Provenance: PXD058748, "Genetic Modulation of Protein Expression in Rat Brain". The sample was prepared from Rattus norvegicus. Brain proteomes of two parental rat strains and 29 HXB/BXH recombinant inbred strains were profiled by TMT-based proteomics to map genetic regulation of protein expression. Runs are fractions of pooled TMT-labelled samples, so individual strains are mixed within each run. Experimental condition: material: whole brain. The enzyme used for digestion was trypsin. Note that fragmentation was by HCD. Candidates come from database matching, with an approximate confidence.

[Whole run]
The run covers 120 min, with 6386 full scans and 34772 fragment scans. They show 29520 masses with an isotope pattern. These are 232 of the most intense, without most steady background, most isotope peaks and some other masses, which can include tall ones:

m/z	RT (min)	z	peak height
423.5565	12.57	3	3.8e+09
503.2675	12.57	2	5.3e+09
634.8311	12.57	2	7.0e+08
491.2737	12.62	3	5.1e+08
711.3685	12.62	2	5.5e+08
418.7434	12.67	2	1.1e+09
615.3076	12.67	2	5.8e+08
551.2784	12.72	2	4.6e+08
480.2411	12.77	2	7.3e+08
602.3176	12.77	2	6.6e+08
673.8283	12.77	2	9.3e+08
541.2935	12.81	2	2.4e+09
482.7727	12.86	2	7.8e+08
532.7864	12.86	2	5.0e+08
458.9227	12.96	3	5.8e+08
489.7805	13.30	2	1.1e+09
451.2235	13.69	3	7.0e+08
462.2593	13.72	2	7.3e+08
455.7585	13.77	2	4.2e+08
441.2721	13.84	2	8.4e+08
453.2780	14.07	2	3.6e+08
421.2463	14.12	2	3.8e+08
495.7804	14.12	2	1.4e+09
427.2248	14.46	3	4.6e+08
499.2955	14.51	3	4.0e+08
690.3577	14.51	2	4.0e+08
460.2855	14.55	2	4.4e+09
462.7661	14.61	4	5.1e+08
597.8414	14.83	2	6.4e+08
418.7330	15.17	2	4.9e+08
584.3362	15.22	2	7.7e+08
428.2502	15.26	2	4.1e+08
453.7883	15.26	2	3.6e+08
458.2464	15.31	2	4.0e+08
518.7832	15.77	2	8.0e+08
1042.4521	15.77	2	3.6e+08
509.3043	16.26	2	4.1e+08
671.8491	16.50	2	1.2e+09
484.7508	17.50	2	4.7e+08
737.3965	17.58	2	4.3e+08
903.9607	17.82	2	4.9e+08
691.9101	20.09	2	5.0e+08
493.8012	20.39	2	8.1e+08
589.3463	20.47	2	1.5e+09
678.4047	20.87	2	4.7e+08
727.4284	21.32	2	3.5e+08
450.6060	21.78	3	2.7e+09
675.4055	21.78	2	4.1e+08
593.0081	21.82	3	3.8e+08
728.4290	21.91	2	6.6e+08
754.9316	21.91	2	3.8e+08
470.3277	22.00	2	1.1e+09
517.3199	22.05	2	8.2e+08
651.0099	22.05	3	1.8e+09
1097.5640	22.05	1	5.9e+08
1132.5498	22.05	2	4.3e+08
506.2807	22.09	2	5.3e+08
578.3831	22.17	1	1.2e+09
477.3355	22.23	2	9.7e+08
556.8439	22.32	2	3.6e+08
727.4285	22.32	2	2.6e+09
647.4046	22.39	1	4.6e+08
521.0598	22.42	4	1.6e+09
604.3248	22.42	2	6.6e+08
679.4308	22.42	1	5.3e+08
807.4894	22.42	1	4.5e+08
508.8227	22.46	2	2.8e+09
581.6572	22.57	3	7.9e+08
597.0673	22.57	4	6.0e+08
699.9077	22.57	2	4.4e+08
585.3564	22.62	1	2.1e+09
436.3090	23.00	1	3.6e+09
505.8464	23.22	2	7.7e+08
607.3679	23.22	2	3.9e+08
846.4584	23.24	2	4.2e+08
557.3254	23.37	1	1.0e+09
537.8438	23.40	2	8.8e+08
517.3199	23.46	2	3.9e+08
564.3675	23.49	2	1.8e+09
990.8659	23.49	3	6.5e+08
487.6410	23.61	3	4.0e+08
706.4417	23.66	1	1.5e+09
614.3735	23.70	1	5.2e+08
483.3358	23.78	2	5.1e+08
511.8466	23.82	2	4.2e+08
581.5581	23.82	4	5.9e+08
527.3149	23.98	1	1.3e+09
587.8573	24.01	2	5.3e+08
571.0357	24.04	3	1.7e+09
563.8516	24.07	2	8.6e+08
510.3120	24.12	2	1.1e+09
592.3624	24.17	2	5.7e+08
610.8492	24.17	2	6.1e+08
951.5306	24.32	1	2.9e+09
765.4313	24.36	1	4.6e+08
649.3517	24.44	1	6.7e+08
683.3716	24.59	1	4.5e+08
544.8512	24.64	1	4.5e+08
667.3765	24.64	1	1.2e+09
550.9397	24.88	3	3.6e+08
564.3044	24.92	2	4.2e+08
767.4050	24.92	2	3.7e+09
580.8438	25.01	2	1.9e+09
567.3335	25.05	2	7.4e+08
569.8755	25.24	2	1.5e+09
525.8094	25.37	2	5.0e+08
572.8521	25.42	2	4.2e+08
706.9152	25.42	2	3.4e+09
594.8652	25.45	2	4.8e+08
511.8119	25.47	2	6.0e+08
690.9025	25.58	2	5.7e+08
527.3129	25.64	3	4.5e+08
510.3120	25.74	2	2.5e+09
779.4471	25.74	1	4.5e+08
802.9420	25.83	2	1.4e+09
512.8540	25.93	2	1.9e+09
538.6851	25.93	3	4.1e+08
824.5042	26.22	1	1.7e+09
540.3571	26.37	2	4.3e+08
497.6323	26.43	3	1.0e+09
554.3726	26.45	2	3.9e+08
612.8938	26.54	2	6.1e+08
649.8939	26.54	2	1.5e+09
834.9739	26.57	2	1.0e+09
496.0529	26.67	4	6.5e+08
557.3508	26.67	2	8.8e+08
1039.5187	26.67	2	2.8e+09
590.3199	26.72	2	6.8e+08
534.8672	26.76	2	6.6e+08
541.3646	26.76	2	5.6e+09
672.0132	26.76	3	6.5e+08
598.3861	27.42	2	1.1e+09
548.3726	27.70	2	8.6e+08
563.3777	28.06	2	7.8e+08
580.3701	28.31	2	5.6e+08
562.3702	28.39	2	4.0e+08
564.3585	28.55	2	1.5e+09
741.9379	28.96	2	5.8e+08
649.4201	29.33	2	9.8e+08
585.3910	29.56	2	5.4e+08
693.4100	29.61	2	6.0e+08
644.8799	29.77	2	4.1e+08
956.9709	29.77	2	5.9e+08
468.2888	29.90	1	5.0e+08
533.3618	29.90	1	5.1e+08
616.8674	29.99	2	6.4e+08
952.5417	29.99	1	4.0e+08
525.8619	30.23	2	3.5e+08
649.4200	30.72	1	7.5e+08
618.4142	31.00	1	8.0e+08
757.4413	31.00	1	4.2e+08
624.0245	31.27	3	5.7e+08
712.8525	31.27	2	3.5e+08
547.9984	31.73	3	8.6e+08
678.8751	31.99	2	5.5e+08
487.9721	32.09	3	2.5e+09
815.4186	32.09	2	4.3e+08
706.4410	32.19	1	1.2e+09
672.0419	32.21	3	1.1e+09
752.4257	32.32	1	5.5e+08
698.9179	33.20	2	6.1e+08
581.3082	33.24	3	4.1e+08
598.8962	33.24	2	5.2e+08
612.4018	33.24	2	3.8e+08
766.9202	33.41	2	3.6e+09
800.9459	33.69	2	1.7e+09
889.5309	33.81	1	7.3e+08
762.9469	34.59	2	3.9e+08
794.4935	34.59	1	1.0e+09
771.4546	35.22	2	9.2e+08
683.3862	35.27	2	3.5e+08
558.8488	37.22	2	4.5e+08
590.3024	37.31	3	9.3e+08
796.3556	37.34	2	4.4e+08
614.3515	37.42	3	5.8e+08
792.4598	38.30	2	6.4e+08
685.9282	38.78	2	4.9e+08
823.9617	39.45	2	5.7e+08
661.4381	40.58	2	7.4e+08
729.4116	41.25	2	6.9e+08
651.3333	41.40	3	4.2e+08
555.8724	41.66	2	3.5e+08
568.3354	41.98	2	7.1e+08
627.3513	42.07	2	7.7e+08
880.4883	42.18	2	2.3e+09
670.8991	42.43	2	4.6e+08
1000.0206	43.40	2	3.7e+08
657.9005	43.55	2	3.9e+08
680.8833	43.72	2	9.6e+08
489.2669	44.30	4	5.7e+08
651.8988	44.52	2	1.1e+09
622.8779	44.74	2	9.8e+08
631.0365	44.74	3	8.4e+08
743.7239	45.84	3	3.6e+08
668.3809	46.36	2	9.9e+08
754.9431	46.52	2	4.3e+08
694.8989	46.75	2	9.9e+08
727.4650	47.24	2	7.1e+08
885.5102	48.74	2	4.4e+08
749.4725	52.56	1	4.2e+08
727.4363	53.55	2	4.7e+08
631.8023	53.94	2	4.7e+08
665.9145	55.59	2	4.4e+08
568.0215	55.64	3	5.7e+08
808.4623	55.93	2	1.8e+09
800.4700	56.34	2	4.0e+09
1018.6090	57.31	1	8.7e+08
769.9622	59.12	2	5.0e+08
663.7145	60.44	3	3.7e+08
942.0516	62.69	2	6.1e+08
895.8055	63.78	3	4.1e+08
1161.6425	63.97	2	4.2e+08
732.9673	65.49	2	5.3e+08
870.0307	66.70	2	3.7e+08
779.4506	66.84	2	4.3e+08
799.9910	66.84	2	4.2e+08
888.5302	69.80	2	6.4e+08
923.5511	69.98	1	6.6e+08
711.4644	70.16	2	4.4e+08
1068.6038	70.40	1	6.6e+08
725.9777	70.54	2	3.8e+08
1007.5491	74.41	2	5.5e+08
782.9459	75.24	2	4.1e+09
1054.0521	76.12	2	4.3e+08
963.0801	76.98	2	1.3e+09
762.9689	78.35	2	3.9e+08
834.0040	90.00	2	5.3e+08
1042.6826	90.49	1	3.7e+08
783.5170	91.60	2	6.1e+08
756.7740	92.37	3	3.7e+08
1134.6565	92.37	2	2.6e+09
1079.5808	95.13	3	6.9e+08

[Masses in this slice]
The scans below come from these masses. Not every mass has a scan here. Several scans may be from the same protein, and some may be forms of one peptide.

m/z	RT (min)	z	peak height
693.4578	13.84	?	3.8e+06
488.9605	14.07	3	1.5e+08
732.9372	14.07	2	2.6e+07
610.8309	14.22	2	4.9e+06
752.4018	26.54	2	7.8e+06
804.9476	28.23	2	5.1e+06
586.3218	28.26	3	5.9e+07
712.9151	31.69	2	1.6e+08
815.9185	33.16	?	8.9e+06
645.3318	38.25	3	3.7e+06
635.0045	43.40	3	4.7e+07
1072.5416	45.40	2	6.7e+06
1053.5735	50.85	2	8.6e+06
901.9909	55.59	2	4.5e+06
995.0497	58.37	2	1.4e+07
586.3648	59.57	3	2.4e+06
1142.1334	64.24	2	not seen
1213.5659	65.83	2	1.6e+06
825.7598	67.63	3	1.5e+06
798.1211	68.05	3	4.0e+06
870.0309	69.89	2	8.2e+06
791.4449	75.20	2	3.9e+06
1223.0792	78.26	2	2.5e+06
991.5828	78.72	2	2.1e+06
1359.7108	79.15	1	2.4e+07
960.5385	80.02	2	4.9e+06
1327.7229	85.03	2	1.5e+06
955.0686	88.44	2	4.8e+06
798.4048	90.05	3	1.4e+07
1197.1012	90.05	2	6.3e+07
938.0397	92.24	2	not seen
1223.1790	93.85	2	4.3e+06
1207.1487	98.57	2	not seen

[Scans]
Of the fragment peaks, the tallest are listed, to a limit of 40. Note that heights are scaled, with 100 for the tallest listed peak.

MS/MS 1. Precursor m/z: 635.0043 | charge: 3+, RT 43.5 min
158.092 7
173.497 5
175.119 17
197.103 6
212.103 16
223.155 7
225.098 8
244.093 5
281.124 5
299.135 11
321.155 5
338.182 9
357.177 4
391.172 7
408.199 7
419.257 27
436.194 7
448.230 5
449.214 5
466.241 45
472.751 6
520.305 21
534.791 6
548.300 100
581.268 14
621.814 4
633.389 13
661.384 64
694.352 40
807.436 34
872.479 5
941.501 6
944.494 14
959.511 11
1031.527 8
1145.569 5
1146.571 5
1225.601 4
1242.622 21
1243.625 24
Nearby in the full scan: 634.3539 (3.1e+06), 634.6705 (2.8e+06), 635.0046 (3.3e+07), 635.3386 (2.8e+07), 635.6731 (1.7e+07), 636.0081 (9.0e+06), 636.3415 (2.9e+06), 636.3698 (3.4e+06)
Best hit: [+304.2071]-NEIPNSHILDQYR (very high)
Peaks accounted for: y1 = 175.119 | y2 = 338.182 | y3 = 466.241 | y4 = 581.268 | y5 = 694.352 | y6 = 807.436 | y7 = 944.494 | y7++ = 472.751 | y8 = 1031.527 | y9 = 1145.569 | y10 = 1242.622 | y10++ = 621.814 | b1 = 419.257 | b2 = 548.300 | b3 = 661.384 | b5 = 872.479 | b6 = 959.511 | y1-NH3 = 158.092 | y2-NH3 = 321.155 | y3-H2O = 448.230 | y3-NH3 = 449.214 | y10-NH3 = 1225.601 | b6-H2O = 941.501 | a2 = 520.305 | a3 = 633.389 | int. SH-CO = 197.103 | int. PN = 212.103 | int. SH = 225.098 | int. DQ = 244.093 | int. PNS-H2O = 281.124 | int. PNS = 299.135 | int. LDQ = 357.177 | int. PNSH = 436.194 | y9 13C = 1146.571 | y10 13C = 1243.625

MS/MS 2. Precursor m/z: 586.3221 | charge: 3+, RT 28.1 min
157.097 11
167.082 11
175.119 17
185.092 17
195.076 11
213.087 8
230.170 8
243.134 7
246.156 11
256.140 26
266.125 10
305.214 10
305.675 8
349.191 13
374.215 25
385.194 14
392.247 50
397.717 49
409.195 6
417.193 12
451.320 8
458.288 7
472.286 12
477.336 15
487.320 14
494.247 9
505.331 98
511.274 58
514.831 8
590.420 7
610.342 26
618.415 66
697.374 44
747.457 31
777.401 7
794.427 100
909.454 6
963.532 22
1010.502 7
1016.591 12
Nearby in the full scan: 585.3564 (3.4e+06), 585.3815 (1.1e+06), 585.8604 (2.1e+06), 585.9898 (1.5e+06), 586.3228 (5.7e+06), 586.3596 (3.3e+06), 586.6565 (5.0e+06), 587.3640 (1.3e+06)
Best hit: [+304.2071]-SILETDPSVHQAR (very high)
Peaks accounted for: y1 = 175.119 | y2 = 246.156 | y3 = 374.215 | y4 = 511.274 | y4++ = 256.140 | y5 = 610.342 | y5++ = 305.675 | y6 = 697.374 | y6++ = 349.191 | y7 = 794.427 | y7++ = 397.717 | y8 = 909.454 | y9 = 1010.502 | b1 = 392.247 | b2 = 505.331 | b3 = 618.415 | b4 = 747.457 | b6 = 963.532 | y4-NH3 = 494.247 | y7-NH3 = 777.401 | b2-H2O = 487.320 | a2 = 477.336 | a3 = 590.420 | int. PS-CO = 157.097 | int. PS-H2O = 167.082 | int. PS = 185.092 | int. DP = 213.087 | int. LE = 243.134 | int. HQ = 266.125 | tag ion = 305.214

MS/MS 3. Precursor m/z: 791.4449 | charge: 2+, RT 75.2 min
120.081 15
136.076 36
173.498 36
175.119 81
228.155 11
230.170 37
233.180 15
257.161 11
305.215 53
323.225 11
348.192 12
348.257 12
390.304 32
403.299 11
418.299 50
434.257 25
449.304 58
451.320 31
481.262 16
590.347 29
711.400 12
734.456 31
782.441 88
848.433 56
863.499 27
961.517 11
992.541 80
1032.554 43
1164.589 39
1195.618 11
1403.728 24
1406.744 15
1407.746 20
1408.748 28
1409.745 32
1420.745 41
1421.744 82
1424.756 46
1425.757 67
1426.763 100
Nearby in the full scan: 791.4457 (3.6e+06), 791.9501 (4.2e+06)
Best hit: [+304.2071]-IGDEEIAYLVR (very high)
Peaks accounted for: y1 = 175.119 | y6 = 734.456 | y7 = 863.499 | y8 = 992.541 | y10 = 1164.589 | b1 = 418.299 | b3 = 590.347 | b5 = 848.433 | b6 = 961.517 | b7 = 1032.554 | b8 = 1195.618 | y2-NH3 = 257.161 | a1 = 390.304 | precursor-H2O++ = 782.441 | int. IAY = 348.192 | immonium Y = 136.076 | tag ion = 305.215

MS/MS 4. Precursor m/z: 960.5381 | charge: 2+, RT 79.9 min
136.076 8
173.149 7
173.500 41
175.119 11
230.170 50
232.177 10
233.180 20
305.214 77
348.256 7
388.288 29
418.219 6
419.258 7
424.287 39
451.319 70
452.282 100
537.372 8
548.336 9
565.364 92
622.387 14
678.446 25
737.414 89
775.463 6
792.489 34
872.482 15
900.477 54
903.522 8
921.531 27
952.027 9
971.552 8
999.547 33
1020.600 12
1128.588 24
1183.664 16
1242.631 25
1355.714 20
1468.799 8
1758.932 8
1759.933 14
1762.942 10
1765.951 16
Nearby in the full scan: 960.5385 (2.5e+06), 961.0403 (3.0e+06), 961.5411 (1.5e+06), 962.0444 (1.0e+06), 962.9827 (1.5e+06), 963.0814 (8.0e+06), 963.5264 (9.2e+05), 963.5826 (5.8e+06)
Best hit: [+304.2071]-FLGDYVENLNK[+304.2071] (very high)
Peaks accounted for: y1 = 451.319 | y3 = 678.446 | y4 = 792.489 | y5 = 921.531 | y6 = 1020.600 | y7 = 1183.664 | y10 = 1468.799 | b1 = 452.282 | b2 = 565.364 | b3 = 622.387 | b4 = 737.414 | b5 = 900.477 | b6 = 999.547 | b7 = 1128.588 | b8 = 1242.631 | b9 = 1355.714 | y2-NH3 = 548.336 | y4-NH3 = 775.463 | y5-H2O = 903.522 | a1 = 424.287 | a2 = 537.372 | a5 = 872.482 | a6 = 971.552 | precursor-NH3++ = 952.027 | immonium Y = 136.076 | tag ion = 305.214

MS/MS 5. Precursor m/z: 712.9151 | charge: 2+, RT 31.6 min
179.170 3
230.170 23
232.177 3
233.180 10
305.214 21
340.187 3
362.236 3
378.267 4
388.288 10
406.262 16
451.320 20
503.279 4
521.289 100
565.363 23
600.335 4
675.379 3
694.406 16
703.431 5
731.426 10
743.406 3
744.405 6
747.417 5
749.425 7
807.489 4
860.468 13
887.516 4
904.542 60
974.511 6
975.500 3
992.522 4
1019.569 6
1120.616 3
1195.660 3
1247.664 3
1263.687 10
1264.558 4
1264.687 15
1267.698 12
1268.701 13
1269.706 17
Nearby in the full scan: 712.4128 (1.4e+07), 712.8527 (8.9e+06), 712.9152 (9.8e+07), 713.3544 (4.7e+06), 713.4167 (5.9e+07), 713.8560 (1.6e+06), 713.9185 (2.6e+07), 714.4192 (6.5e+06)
Best hit: [+304.2071]-TDPLENK[+304.2071] (very high)
Peaks accounted for: y1 = 451.320 | y2 = 565.363 | y3 = 694.406 | y4 = 807.489 | y5 = 904.542 | y6 = 1019.569 | b1 = 406.262 | b2 = 521.289 | b4 = 731.426 | b5 = 860.468 | b6 = 974.511 | y5-NH3 = 887.516 | b2-H2O = 503.279 | b3-H2O = 600.335 | a1 = 378.267 | a4 = 703.431 | int. PLE = 340.187 | tag ion = 305.214

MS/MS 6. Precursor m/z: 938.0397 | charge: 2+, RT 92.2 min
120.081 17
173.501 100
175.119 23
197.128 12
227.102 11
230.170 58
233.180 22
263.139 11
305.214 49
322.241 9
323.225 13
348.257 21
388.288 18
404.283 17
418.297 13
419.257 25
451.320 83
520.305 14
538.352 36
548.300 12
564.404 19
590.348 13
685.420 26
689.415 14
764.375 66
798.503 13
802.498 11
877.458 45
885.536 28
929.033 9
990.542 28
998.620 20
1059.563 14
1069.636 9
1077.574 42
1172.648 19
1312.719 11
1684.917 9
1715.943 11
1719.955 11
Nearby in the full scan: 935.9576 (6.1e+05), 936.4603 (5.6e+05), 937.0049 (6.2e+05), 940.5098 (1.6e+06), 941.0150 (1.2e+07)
Best hit: [+304.2071]-NESEILSLFSK[+304.2071] (very high)
Peaks accounted for: y1 = 451.320 | y2 = 538.352 | y3 = 685.420 | y4 = 798.503 | y5 = 885.536 | y6 = 998.620 | b1 = 419.257 | b2 = 548.300 | b4 = 764.375 | b5 = 877.458 | b6 = 990.542 | b7 = 1077.574 | b7-H2O = 1059.563 | b8-H2O = 1172.648 | a2 = 520.305 | precursor-H2O++ = 929.033 | immonium F = 120.081 | tag ion = 305.214

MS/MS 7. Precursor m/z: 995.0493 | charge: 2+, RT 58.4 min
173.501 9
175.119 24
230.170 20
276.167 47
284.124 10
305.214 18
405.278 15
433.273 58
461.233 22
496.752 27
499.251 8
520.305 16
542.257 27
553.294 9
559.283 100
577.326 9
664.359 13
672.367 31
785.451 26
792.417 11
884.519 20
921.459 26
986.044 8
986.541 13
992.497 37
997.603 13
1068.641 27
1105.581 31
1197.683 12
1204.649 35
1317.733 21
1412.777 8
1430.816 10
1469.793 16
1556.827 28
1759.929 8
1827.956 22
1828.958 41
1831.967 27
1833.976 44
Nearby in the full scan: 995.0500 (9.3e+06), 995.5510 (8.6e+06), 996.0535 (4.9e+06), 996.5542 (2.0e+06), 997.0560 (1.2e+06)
Best hit: [+304.2071]-QSGSQEALVLLPGETR (very high)
Peaks accounted for: y1 = 175.119 | y2 = 276.167 | y5 = 559.283 | y6 = 672.367 | y7 = 785.451 | y8 = 884.519 | y9 = 997.603 | y10 = 1068.641 | y11 = 1197.683 | y13 = 1412.777 | y14 = 1469.793 | y15 = 1556.827 | b1 = 433.273 | b2 = 520.305 | b3 = 577.326 | b4 = 664.359 | b5 = 792.417 | b6 = 921.459 | b7 = 992.497 | b8 = 1105.581 | b9 = 1204.649 | b10 = 1317.733 | b11 = 1430.816 | y5-NH3 = 542.257 | a1 = 405.278 | precursor-H2O++ = 986.044 | precursor-NH3++ = 986.541 | int. PGE = 284.124 | tag ion = 305.214

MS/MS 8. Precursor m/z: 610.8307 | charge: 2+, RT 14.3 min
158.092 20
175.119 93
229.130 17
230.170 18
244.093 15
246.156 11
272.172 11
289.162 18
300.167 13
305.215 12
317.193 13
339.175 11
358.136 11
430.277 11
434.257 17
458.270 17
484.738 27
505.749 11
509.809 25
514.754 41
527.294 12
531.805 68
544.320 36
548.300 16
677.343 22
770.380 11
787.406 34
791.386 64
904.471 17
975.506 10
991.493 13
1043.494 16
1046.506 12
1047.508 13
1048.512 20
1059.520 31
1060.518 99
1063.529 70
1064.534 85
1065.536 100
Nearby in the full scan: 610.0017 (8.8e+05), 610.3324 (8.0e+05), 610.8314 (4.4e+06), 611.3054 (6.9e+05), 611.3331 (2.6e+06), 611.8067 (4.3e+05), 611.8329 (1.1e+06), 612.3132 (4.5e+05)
Best hit: [+304.2071]-ENENIAAR (very high)
Peaks accounted for: y1 = 175.119 | y2 = 246.156 | y3 = 317.193 | y4 = 430.277 | y5 = 544.320 | y7 = 787.406 | b1 = 434.257 | b2 = 548.300 | b3 = 677.343 | b4 = 791.386 | b5 = 904.471 | b6 = 975.506 | y1-NH3 = 158.092 | y2-NH3 = 229.130 | y3-NH3 = 300.167 | y5-NH3 = 527.294 | y7-NH3 = 770.380 | int. NEN = 358.136 | tag ion = 305.215

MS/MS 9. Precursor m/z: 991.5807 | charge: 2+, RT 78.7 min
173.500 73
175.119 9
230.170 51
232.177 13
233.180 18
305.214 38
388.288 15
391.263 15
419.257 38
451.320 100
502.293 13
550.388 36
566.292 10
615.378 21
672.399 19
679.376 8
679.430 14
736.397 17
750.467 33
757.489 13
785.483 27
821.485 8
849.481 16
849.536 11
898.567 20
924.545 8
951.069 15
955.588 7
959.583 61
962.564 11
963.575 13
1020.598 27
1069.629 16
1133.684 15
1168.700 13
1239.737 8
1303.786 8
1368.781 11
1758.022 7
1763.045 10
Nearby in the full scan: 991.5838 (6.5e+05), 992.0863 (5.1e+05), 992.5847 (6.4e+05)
Best hit: [+304.2071]-NM[+15.9949]LGLLGNVAEVK[+304.2071] (very high)
Peaks accounted for: y1 = 451.320 | y2 = 550.388 | y3 = 679.430 | y4 = 750.467 | y5 = 849.536 | y6 = 963.575 | y7 = 1020.598 | y8 = 1133.684 | y10 = 1303.786 | b1 = 419.257 | b2 = 566.292 | b3 = 679.376 | b4 = 736.397 | b5 = 849.481 | b6 = 962.564 | y7-NH3++ = 502.293 | y9-NH3++ = 615.378 | b4-CH4SO = 672.399 | b5-CH4SO = 785.483 | b6-CH4SO = 898.567 | b7-CH4SO = 955.588 | b8-CH4SO = 1069.629 | b9-CH4SO = 1168.700 | b10-CH4SO = 1239.737 | b11-CH4SO = 1368.781 | a1 = 391.263 | a5 = 821.485 | precursor-CH4SO++ = 959.583 | tag ion = 305.214

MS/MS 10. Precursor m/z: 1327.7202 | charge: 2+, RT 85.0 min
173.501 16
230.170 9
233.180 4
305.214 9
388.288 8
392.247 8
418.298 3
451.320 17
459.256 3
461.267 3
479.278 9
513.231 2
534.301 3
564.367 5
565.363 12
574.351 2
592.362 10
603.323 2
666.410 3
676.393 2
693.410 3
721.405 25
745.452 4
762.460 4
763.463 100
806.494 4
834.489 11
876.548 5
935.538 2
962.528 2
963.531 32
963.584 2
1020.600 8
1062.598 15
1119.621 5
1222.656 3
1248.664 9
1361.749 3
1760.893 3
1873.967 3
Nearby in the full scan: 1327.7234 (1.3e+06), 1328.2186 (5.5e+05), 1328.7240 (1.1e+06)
Best hit: [+304.2071]-SSLELEVGEIASDGSIPTNK[+304.2071] (very high)
Peaks accounted for: y1 = 451.320 | y2 = 565.363 | y3 = 666.410 | y4 = 763.463 | y5 = 876.548 | y6 = 963.584 | y7 = 1020.600 | y9 = 1222.656 | b1 = 392.247 | b2 = 479.278 | b3 = 592.362 | b4 = 721.405 | b5 = 834.489 | b6 = 963.531 | b7 = 1062.598 | b8 = 1119.621 | b9 = 1248.664 | b10 = 1361.749 | y4-H2O = 745.452 | b2-H2O = 461.267 | b3-H2O = 574.351 | b15-H2O = 1760.893 | b16-H2O = 1873.967 | a3 = 564.367 | a4 = 693.410 | a5 = 806.494 | a6 = 935.538 | tag ion = 305.214

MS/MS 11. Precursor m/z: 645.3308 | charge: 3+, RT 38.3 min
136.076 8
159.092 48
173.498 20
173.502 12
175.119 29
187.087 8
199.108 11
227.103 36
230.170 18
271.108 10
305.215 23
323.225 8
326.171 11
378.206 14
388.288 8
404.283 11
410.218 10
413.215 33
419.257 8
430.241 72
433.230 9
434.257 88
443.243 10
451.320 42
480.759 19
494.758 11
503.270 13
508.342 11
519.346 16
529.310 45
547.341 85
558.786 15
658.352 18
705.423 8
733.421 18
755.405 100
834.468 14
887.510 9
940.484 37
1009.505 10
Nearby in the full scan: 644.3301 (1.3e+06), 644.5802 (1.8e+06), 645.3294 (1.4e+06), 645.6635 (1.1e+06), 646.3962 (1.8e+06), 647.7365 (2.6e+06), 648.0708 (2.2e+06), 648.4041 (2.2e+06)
Best hit: [+304.2071]-EIWM[+15.9949]NGQPEVPGTR (very high)
Peaks accounted for: y1 = 175.119 | y4 = 430.241 | y5 = 529.310 | y6 = 658.352 | y7 = 755.405 | y7++ = 378.206 | y9 = 940.484 | b1 = 434.257 | b2 = 547.341 | b3 = 733.421 | y4-NH3 = 413.215 | y8-H2O++ = 433.230 | a2 = 519.346 | a3 = 705.423 | int. PE-CO = 199.108 | int. PE = 227.103 | int. PEV = 326.171 | immonium W = 159.092 | tag ion = 305.215

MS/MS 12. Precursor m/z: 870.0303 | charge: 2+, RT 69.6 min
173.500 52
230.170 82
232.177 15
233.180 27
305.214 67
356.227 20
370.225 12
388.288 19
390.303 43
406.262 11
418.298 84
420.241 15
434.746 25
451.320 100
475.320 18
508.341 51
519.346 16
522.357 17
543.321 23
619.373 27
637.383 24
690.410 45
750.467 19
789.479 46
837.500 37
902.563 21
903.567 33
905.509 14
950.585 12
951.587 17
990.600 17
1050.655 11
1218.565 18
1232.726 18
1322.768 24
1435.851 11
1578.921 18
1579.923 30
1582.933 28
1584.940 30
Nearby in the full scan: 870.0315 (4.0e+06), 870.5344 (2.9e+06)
Best hit: [+304.2071]-LGGSAVISLEGK[+304.2071] (high)
Peaks accounted for: y1 = 451.320 | y2 = 508.341 | y3 = 637.383 | y4 = 750.467 | y5 = 837.500 | y6 = 950.585 | b1 = 418.298 | b2 = 475.320 | b4 = 619.373 | b5 = 690.410 | b6 = 789.479 | b7 = 902.563 | a1 = 390.303 | tag ion = 305.214

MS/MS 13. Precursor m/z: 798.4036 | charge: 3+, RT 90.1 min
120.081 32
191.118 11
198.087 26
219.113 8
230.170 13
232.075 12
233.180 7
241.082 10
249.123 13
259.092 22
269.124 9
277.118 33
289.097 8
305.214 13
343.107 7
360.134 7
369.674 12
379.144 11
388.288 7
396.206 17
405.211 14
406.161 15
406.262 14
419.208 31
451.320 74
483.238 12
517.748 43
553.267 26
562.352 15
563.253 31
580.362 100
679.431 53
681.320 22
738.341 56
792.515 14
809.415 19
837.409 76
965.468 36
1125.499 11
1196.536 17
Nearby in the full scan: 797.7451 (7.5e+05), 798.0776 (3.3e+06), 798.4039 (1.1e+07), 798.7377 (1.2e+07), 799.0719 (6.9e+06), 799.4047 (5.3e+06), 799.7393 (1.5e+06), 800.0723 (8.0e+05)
Best hit: [+304.2071]-TC[+57.0215]DGVQC[+57.0215]AFEELVEK[+304.2071] (very high)
Peaks accounted for: y1 = 451.320 | y2 = 580.362 | y3 = 679.431 | y4 = 792.515 | b1 = 406.262 | b3 = 681.320 | b4 = 738.341 | b5 = 837.409 | b6 = 965.468 | b7 = 1125.499 | b8 = 1196.536 | y2-H2O = 562.352 | a5 = 809.415 | int. AF-CO = 191.118 | int. AF = 219.113 | int. C[+57.0215]A = 232.075 | int. EE-H2O = 241.082 | int. FE-CO = 249.123 | int. EE = 259.092 | int. FE = 277.118 | int. QC[+57.0215] = 289.097 | int. QC[+57.0215]A = 360.134 | int. C[+57.0215]AF = 379.144 | int. FEE = 406.161 | immonium F = 120.081 | tag ion = 305.214

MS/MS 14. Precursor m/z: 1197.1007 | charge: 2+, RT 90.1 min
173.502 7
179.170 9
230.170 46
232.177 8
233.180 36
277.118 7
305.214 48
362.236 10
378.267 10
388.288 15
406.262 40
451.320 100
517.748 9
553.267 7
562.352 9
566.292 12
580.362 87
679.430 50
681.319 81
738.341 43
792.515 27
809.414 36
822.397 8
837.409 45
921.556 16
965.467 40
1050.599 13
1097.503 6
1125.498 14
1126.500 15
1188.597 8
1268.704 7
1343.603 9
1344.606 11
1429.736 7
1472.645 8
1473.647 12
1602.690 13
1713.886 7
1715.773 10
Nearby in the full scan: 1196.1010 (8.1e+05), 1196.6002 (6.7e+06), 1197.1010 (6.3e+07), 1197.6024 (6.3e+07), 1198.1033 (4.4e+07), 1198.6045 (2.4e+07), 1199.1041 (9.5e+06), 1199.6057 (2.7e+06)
The same neutral mass as scan 13, in a different charge state and at about the same time. The peaks in common include that scan's b4, b5, b6, b7, y1, y2, y3 and y4.
Best hit: [+304.2071]-TC[+57.0215]DGVQC[+57.0215]AFEELVEK[+304.2071] (very high)
Peaks accounted for: y1 = 451.320 | y2 = 580.362 | y3 = 679.430 | y4 = 792.515 | y5 = 921.556 | y6 = 1050.599 | y8 = 1268.704 | b1 = 406.262 | b2 = 566.292 | b3 = 681.319 | b4 = 738.341 | b5 = 837.409 | b6 = 965.467 | b7 = 1125.498 | b9 = 1343.603 | b10 = 1472.645 | y2-H2O = 562.352 | a1 = 378.267 | a5 = 809.414 | a7 = 1097.503 | precursor-NH3++ = 1188.597 | int. FE = 277.118 | tag ion = 305.214 | b7 13C = 1126.500 | b9 13C = 1344.606 | b10 13C = 1473.647

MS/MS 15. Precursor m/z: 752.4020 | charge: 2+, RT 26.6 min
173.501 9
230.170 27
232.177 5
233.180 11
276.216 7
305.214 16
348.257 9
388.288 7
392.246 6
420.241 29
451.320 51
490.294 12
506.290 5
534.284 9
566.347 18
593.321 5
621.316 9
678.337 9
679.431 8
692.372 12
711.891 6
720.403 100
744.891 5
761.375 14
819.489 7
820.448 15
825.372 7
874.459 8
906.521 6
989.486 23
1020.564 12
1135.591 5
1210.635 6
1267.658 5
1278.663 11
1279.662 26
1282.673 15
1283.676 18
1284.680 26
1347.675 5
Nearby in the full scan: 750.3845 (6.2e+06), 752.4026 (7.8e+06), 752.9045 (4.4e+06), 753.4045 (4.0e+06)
Best hit: [+304.2071]-DNSGM[+15.9949]IDK[+304.2071] (very high)
Peaks accounted for: y1 = 451.320 | y2 = 566.347 | y3 = 679.431 | b1 = 420.241 | b2 = 534.284 | b3 = 621.316 | b4 = 678.337 | b5 = 825.372 | y5-CH4SO = 819.489 | y6-CH4SO = 906.521 | y7-CH4SO = 1020.564 | b5-CH4SO = 761.375 | b6-CH4SO = 874.459 | b7-CH4SO = 989.486 | a1 = 392.246 | a2 = 506.290 | a3 = 593.321 | precursor-CH4SO++ = 720.403 | tag ion = 305.214

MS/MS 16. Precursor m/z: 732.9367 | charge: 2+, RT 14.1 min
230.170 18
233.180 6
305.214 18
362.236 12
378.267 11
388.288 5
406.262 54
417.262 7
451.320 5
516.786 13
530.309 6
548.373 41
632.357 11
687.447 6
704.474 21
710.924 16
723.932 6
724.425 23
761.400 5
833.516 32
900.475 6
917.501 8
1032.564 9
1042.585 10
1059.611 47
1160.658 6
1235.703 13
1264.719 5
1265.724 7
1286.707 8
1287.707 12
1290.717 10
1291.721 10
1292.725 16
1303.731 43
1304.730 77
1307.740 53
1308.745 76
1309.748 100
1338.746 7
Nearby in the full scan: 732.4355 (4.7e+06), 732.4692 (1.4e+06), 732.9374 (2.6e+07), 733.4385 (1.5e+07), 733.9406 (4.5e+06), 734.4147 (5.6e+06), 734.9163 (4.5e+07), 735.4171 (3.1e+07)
Best hit: [+304.2071]-TPEERPK[+304.2071] (high)
Peaks accounted for: y1 = 451.320 | y2 = 548.373 | y3 = 704.474 | y4 = 833.516 | y4++ = 417.262 | y6 = 1059.611 | y6++ = 530.309 | b1 = 406.262 | b3 = 632.357 | b4 = 761.400 | b5 = 917.501 | y3-NH3 = 687.447 | y6-NH3 = 1042.585 | b5-NH3 = 900.475 | a1 = 378.267 | precursor-H2O++ = 723.932 | precursor-NH3++ = 724.425 | tag ion = 305.214

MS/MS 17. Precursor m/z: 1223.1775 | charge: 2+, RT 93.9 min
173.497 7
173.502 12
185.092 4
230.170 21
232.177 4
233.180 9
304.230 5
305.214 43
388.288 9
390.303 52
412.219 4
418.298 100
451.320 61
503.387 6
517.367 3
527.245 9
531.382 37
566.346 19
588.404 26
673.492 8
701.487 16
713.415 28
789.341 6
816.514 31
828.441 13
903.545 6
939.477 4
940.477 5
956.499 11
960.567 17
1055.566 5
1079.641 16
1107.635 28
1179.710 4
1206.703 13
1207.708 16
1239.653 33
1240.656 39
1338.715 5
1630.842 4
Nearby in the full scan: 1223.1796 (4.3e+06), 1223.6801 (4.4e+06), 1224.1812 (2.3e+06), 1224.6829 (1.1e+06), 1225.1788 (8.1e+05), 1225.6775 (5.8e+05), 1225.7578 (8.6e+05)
Best hit: [+304.2071]-IIGLDSGFVPSVQDFDK[+304.2071] (very high)
Peaks accounted for: y1 = 451.320 | y2 = 566.346 | y3 = 713.415 | y4 = 828.441 | y5 = 956.499 | y6 = 1055.566 | y8 = 1239.653 | y9 = 1338.715 | b1 = 418.298 | b2 = 531.382 | b3 = 588.404 | b4 = 701.487 | b5 = 816.514 | b6 = 903.545 | b7 = 960.567 | b8 = 1107.635 | b9 = 1206.703 | y5-NH3 = 939.477 | a1 = 390.303 | a2 = 503.387 | a4 = 673.492 | a8 = 1079.641 | int. PS = 185.092 | int. PSVQ = 412.219 | int. PSVQD = 527.245 | tag ion = 305.214 | b9 13C = 1207.708 | y8 13C = 1240.656

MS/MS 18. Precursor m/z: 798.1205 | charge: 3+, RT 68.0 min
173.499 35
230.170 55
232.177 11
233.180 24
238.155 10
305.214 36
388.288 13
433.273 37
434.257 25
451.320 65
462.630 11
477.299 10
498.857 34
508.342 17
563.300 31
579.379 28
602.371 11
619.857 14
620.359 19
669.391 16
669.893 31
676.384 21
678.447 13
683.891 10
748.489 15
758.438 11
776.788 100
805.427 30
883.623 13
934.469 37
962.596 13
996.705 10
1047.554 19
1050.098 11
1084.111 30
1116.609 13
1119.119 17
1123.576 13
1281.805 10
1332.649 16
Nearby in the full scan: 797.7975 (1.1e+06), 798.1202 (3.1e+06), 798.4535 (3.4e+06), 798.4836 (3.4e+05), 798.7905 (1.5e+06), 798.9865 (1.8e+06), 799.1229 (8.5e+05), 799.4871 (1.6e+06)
Best hit: [+304.2071]-EELEELM[+15.9949]SDIK[+304.2071]K[+304.2071] (very high)
Peaks accounted for: y1 = 451.320 | y2 = 883.623 | y3 = 996.705 | y3++ = 498.857 | b1 = 434.257 | b2 = 563.300 | b3 = 676.384 | b4 = 805.427 | b5 = 934.469 | b6 = 1047.554 | y6-CH4SO = 1281.805 | b9-CH4SO = 1332.649 | precursor-CH4SO+++ = 776.788 | tag ion = 305.214

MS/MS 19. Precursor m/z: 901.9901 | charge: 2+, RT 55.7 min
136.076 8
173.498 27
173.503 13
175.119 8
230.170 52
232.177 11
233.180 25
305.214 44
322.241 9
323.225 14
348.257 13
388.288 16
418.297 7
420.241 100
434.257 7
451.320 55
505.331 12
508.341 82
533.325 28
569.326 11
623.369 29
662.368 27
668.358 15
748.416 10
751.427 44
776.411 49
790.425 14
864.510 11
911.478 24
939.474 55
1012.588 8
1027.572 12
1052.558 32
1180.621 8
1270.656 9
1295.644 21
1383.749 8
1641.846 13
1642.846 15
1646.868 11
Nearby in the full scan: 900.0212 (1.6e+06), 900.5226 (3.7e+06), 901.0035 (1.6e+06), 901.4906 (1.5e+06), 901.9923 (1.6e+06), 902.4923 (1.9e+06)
Best hit: [+304.2071]-DIENYIQDGK[+304.2071] (very high)
Peaks accounted for: y1 = 451.320 | y2 = 508.341 | y3 = 623.369 | y4 = 751.427 | y5 = 864.510 | y6 = 1027.572 | y8 = 1270.656 | y9 = 1383.749 | b1 = 420.241 | b2 = 533.325 | b3 = 662.368 | b4 = 776.411 | b5 = 939.474 | b6 = 1052.558 | b7 = 1180.621 | b8 = 1295.644 | a2 = 505.331 | a4 = 748.416 | a5 = 911.478 | immonium Y = 136.076 | tag ion = 305.214

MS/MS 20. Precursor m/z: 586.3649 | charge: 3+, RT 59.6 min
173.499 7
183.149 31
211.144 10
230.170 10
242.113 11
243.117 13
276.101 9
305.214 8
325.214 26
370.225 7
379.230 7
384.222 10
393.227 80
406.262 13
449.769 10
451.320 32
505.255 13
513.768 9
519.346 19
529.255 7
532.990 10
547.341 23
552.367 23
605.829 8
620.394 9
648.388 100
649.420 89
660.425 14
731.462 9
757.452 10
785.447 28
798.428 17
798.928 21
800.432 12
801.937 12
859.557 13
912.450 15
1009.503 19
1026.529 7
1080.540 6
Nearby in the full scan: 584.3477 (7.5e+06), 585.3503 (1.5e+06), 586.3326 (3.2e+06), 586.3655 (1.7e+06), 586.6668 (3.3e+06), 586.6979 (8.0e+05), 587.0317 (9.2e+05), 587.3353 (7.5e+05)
Best hit: [+304.2071]-TLEHLPIPTK[+304.2071] (very high)
Peaks accounted for: y1 = 451.320 | y2 = 552.367 | y3 = 649.420 | y3++ = 325.214 | y5 = 859.557 | b1 = 406.262 | b2 = 519.346 | b3 = 648.388 | b4 = 785.447 | b4++ = 393.227 | b5++ = 449.769 | b4-H2O++ = 384.222 | a3 = 620.394 | a4 = 757.452 | int. LP-CO = 183.149 | int. LP = 211.144 | tag ion = 305.214

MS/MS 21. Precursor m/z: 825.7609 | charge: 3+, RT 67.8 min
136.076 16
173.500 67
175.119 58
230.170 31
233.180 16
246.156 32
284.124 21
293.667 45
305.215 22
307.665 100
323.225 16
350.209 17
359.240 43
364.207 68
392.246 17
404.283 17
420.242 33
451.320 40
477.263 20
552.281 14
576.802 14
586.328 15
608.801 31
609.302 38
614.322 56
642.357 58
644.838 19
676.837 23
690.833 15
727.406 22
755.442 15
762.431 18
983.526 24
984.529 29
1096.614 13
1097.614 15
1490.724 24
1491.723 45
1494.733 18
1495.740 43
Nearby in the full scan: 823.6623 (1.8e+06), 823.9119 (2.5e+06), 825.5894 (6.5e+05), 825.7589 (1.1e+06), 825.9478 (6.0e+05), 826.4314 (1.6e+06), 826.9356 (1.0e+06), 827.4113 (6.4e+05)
Best hit: [+304.2071]-DGHLLM[+15.9949]DGGYINNLPADIAR (very high)
Peaks accounted for: y1 = 175.119 | y2 = 246.156 | y3 = 359.240 | y6 = 642.357 | y7 = 755.442 | y9 = 983.526 | y10 = 1096.614 | b1 = 420.242 | b2 = 477.263 | b3 = 614.322 | b3++ = 307.665 | b4 = 727.406 | b4++ = 364.207 | b9++ = 608.801 | a1 = 392.246 | a3 = 586.328 | int. PAD = 284.124 | immonium Y = 136.076 | tag ion = 305.215 | b9++ 13C = 609.302 | y9 13C = 984.529 | y10 13C = 1097.614

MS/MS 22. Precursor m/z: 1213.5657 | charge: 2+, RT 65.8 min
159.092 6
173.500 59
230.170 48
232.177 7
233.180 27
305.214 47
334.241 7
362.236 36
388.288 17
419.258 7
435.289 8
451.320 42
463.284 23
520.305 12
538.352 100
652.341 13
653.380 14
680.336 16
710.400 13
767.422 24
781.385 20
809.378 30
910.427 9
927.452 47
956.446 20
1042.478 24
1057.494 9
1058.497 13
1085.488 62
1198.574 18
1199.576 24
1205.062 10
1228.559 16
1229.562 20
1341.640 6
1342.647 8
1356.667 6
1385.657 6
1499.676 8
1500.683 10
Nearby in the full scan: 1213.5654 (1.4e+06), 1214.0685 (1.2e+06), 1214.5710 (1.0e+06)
Best hit: [+304.2071]-GTGC[+57.0215]EFELWDC[+57.0215]GGDSK[+304.2071] (very high)
Peaks accounted for: y1 = 451.320 | y2 = 538.352 | y3 = 653.380 | y4 = 710.400 | y5 = 767.422 | y6 = 927.452 | y7 = 1042.478 | y8 = 1228.559 | y9 = 1341.640 | b1 = 362.236 | b2 = 463.284 | b3 = 520.305 | b4 = 680.336 | b5 = 809.378 | b6 = 956.446 | b7 = 1085.488 | b8 = 1198.574 | b10 = 1499.676 | y6-NH3 = 910.427 | a1 = 334.241 | a2 = 435.289 | a4 = 652.341 | a5 = 781.385 | a7 = 1057.494 | precursor-NH3++ = 1205.062 | immonium W = 159.092 | tag ion = 305.214 | b8 13C = 1199.576 | y8 13C = 1229.562 | y9 13C = 1342.647 | b10 13C = 1500.683

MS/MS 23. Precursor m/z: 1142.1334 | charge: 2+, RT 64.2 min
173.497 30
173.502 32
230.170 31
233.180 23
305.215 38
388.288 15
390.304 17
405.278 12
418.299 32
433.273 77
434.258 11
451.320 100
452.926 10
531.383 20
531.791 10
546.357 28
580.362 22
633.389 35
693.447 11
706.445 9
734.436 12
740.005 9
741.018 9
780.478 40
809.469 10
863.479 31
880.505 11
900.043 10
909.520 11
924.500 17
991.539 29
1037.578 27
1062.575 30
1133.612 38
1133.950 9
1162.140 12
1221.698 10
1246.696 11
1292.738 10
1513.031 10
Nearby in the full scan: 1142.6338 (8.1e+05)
Best hit: [+304.2071]-QLSTEQAALQESLEK[+304.2071] (very high)
Peaks accounted for: y1 = 451.320 | y2 = 580.362 | y3 = 693.447 | y4 = 780.478 | y5 = 909.520 | y6 = 1037.578 | y8 = 1221.698 | y9 = 1292.738 | b1 = 433.273 | b2 = 546.357 | b3 = 633.389 | b4 = 734.436 | b5 = 863.479 | b6 = 991.539 | b7 = 1062.575 | b8 = 1133.612 | b9 = 1246.696 | a1 = 405.278 | a4 = 706.445 | tag ion = 305.215

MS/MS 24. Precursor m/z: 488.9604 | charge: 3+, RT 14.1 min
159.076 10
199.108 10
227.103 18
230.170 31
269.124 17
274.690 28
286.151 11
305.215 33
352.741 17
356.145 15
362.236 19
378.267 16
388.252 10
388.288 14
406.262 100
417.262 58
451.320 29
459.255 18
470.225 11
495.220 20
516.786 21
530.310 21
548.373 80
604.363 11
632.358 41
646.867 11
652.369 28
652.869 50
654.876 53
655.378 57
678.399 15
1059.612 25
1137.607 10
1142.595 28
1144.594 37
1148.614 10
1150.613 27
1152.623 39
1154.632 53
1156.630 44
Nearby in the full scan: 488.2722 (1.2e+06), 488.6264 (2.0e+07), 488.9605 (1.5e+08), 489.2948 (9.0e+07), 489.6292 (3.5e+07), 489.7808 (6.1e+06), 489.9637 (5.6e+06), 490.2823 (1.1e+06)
The same neutral mass as scan 16, at another charge and at about the same time. Shared peaks include that scan's b1, b3, y1, y2, y4++, y6 and y6++.
Best hit: [+304.2071]-TPEERPK[+304.2071] (very high)
Peaks accounted for: y1 = 451.320 | y2 = 548.373 | y2++ = 274.690 | y3++ = 352.741 | y4++ = 417.262 | y6 = 1059.612 | y6++ = 530.310 | b1 = 406.262 | b3 = 632.358 | b5++ = 459.255 | a1 = 378.267 | a3 = 604.363 | int. PEE = 356.145 | tag ion = 305.215

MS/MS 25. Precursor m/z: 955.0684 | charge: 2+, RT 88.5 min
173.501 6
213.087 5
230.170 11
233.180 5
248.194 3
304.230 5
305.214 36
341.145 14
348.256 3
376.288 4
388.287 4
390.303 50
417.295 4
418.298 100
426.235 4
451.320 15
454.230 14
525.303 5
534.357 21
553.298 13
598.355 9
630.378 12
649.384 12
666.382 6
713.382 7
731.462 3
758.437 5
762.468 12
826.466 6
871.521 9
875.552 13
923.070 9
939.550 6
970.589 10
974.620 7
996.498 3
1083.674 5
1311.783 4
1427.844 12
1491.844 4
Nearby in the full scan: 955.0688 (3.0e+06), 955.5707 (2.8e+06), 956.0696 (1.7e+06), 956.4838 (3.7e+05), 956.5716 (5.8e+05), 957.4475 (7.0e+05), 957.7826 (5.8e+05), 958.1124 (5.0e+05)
Best hit: [+304.2071]-IPDQLVILDM[+15.9949]K[+304.2071] (very high)
Peaks accounted for: y1 = 451.320 | y2 = 598.355 | y3 = 713.382 | y4 = 826.466 | y5 = 939.550 | y10 = 1491.844 | b1 = 418.298 | b3 = 630.378 | b4 = 758.437 | b5 = 871.521 | b6 = 970.589 | b7 = 1083.674 | b9 = 1311.783 | y2-CH4SO = 534.357 | y3-CH4SO = 649.384 | y4-CH4SO = 762.468 | y5-CH4SO = 875.552 | y6-CH4SO = 974.620 | y10-CH4SO = 1427.844 | a1 = 390.303 | precursor-CH4SO++ = 923.070 | int. PD = 213.087 | int. PDQ = 341.145 | int. PDQL = 454.230 | int. PDQLV = 553.298 | int. PDQLVI = 666.382 | tag ion = 305.214

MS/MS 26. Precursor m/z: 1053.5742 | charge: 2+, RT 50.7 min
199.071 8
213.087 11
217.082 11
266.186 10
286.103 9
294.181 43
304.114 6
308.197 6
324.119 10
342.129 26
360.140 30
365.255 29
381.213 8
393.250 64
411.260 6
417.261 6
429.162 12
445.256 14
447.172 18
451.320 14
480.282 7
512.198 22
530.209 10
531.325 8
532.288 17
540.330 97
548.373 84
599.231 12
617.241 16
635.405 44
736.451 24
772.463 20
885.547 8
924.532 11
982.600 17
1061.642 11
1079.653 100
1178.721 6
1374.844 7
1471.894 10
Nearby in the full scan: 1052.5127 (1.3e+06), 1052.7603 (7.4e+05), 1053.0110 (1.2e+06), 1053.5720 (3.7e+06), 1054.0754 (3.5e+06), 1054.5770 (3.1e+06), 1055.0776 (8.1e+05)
Best hit: [+42.0106]-TSESTSPPVVPPLHSPK[+304.2071] (very high)
Peaks accounted for: y1 = 451.320 | y2 = 548.373 | y3 = 635.405 | y4 = 772.463 | y5 = 885.547 | y6 = 982.600 | y7 = 1079.653 | y8 = 1178.721 | y10 = 1374.844 | y11 = 1471.894 | y11++ = 736.451 | b3 = 360.140 | b4 = 447.172 | y7-H2O = 1061.642 | b2-H2O = 213.087 | b3-H2O = 342.129 | b4-H2O = 429.162 | b5-H2O = 530.209 | b6-H2O = 617.241 | int. SE-H2O = 199.071 | int. SE = 217.082 | int. SES-H2O = 286.103 | int. PPV = 294.181 | int. SES = 304.114 | int. PPL = 308.197 | int. SPPV = 381.213 | int. PPVV = 393.250 | int. PPLH = 445.256 | int. PPLHS = 532.288

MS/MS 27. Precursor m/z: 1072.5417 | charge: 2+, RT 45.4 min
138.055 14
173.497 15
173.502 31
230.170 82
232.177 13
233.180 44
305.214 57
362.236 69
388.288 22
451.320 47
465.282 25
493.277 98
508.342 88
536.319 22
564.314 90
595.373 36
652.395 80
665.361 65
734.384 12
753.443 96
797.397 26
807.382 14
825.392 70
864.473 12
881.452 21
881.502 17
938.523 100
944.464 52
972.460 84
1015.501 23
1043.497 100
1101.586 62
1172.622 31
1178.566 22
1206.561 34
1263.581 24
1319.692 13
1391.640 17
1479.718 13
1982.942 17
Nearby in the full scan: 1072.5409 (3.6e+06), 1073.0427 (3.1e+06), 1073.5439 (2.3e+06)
Best hit: [+304.2071]-GMATC[+57.0215]FAYGQTGSGK[+304.2071] (very high)
Peaks accounted for: y1 = 451.320 | y2 = 508.342 | y3 = 595.373 | y4 = 652.395 | y5 = 753.443 | y6 = 881.502 | y7 = 938.523 | y8 = 1101.586 | y9 = 1172.622 | y10 = 1319.692 | y11 = 1479.718 | b1 = 362.236 | b2 = 493.277 | b3 = 564.314 | b4 = 665.361 | b5 = 825.392 | b6 = 972.460 | b7 = 1043.497 | b8 = 1206.561 | b9 = 1263.581 | b10 = 1391.640 | y6-NH3 = 864.473 | b5-H2O = 807.382 | a2 = 465.282 | a3 = 536.319 | a5 = 797.397 | a6 = 944.464 | a7 = 1015.501 | a8 = 1178.566 | tag ion = 305.214

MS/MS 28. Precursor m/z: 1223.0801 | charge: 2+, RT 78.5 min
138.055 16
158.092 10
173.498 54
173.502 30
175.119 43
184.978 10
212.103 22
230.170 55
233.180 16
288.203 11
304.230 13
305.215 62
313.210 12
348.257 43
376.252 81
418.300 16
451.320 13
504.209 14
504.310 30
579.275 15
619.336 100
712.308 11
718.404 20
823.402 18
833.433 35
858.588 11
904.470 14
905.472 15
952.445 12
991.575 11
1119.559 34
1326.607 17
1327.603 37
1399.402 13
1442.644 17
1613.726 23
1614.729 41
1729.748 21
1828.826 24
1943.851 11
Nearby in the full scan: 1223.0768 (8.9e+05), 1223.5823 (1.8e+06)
Best hit: [+304.2071]-AQDVDATNPNYEIMC[+57.0215]MIR (very high)
Peaks accounted for: y1 = 175.119 | y2 = 288.203 | y4 = 579.275 | y6 = 823.402 | y7 = 952.445 | y10 = 1326.607 | b1 = 376.252 | b2 = 504.310 | b3 = 619.336 | b4 = 718.404 | b5 = 833.433 | b6 = 904.470 | b8 = 1119.559 | y1-NH3 = 158.092 | y11-NH3++ = 712.308 | a1 = 348.257 | int. NP = 212.103 | int. PNYE = 504.209 | tag ion = 305.215 | b6 13C = 905.472

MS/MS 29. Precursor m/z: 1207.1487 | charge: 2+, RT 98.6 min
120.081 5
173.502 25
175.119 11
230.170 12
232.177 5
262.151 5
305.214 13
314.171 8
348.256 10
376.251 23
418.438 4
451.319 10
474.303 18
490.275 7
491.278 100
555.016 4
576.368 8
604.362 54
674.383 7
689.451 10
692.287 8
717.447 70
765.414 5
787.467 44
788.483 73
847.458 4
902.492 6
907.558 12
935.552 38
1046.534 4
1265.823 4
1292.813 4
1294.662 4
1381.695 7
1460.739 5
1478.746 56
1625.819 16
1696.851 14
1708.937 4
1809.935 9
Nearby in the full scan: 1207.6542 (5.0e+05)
Best hit: [+304.2071]-ADILAFPSSGFTDLAEIVSR (very high)
Peaks accounted for: y1 = 175.119 | y2 = 262.151 | y4 = 474.303 | y6 = 674.383 | y7 = 787.467 | y8 = 902.492 | y12 = 1294.662 | y13 = 1381.695 | y14 = 1478.746 | y15 = 1625.819 | y16 = 1696.851 | y17 = 1809.935 | b1 = 376.251 | b2 = 491.278 | b3 = 604.362 | b4 = 717.447 | b5 = 788.483 | b6 = 935.552 | y14-H2O = 1460.739 | a1 = 348.256 | a3 = 576.368 | a4 = 689.451 | a6 = 907.558 | int. LAE = 314.171 | immonium F = 120.081 | tag ion = 305.214

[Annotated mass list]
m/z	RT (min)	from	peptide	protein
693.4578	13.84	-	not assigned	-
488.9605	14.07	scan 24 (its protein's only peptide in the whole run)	[+304.2071]-TPEERPK[+304.2071]	Apba2 (or a close relative) (rests on one peptide)
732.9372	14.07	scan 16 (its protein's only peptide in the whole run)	[+304.2071]-TPEERPK[+304.2071]	Apba2 (or a close relative) (rests on one peptide)
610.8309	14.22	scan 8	[+304.2071]-ENENIAAR	Golgb1
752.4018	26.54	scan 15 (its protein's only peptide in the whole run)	[+304.2071]-DNSGM[+15.9949]IDK[+304.2071]	Pdcd6 (rests on one peptide)
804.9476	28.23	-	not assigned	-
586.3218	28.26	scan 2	[+304.2071]-SILETDPSVHQAR	Ttc1
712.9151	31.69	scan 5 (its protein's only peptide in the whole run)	[+304.2071]-TDPLENK[+304.2071]	Camk4 (rests on one peptide)
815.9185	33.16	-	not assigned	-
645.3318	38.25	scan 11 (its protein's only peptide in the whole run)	[+304.2071]-EIWM[+15.9949]NGQPEVPGTR	Eva1a (rests on one peptide)
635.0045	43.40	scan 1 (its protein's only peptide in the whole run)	[+304.2071]-NEIPNSHILDQYR	Cbs (rests on one peptide)
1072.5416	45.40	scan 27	[+304.2071]-GMATC[+57.0215]FAYGQTGSGK[+304.2071]	Kif2a (or a close relative)
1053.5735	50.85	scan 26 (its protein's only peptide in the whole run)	[+42.0106]-TSESTSPPVVPPLHSPK[+304.2071]	Csdc2 (rests on one peptide)
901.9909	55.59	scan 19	[+304.2071]-DIENYIQDGK[+304.2071]	Rad50
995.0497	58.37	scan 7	[+304.2071]-QSGSQEALVLLPGETR	Vps13c
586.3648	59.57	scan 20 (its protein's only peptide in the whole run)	[+304.2071]-TLEHLPIPTK[+304.2071]	Setd2 (rests on one peptide)
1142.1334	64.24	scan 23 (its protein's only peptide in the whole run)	[+304.2071]-QLSTEQAALQESLEK[+304.2071]	Mtus1 (rests on one peptide)
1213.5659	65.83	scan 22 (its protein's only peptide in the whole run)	[+304.2071]-GTGC[+57.0215]EFELWDC[+57.0215]GGDSK[+304.2071]	Ift22 (rests on one peptide)
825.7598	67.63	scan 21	[+304.2071]-DGHLLM[+15.9949]DGGYINNLPADIAR	Pnpla6
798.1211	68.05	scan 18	[+304.2071]-EELEELM[+15.9949]SDIK[+304.2071]K[+304.2071]	Stx1a
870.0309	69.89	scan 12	[+304.2071]-LGGSAVISLEGK[+304.2071]	-
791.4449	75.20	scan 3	[+304.2071]-IGDEEIAYLVR	Rfc4
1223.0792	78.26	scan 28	[+304.2071]-AQDVDATNPNYEIMC[+57.0215]MIR	Kif2a
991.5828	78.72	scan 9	[+304.2071]-NM[+15.9949]LGLLGNVAEVK[+304.2071]	Zer1
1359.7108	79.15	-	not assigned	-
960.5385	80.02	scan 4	[+304.2071]-FLGDYVENLNK[+304.2071]	Vps13c
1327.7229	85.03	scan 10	[+304.2071]-SSLELEVGEIASDGSIPTNK[+304.2071]	Vps13c
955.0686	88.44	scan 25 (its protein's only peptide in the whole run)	[+304.2071]-IPDQLVILDM[+15.9949]K[+304.2071]	Tmed10 (rests on one peptide)
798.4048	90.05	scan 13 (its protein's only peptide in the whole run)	[+304.2071]-TC[+57.0215]DGVQC[+57.0215]AFEELVEK[+304.2071]	Rab18 (rests on one peptide)
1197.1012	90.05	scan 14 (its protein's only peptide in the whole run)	[+304.2071]-TC[+57.0215]DGVQC[+57.0215]AFEELVEK[+304.2071]	Rab18 (rests on one peptide)
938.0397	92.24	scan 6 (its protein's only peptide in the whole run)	[+304.2071]-NESEILSLFSK[+304.2071]	Asnsd1 (rests on one peptide)
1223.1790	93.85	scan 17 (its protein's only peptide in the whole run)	[+304.2071]-IIGLDSGFVPSVQDFDK[+304.2071]	Osbpl9 (rests on one peptide)
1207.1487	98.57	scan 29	[+304.2071]-ADILAFPSSGFTDLAEIVSR	Pnpla6

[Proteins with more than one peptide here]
- Scans 4, 7 and 10: 3 peptides of Vacuolar protein sorting 13 homolog C (Vps13c, A0A8I5ZMR7). These scans cover residues 14-24, 2850-2869 and 2964-2979 of its 3718 residues.
- Scans 21 and 29: 2 peptides of Patatin-like phospholipase domain containing 6 (Pnpla6, M0R715). These scans cover residues 1113-1132 and 1266-1285 of its 1356 residues.
- Scans 27 and 28: 2 peptides of Kinesin-like protein KIF2A (Kif2a, Q9WV63). These scans cover residues 184-201 and 304-318 of its 705 residues. 1 of the peptides could also come from a close relative.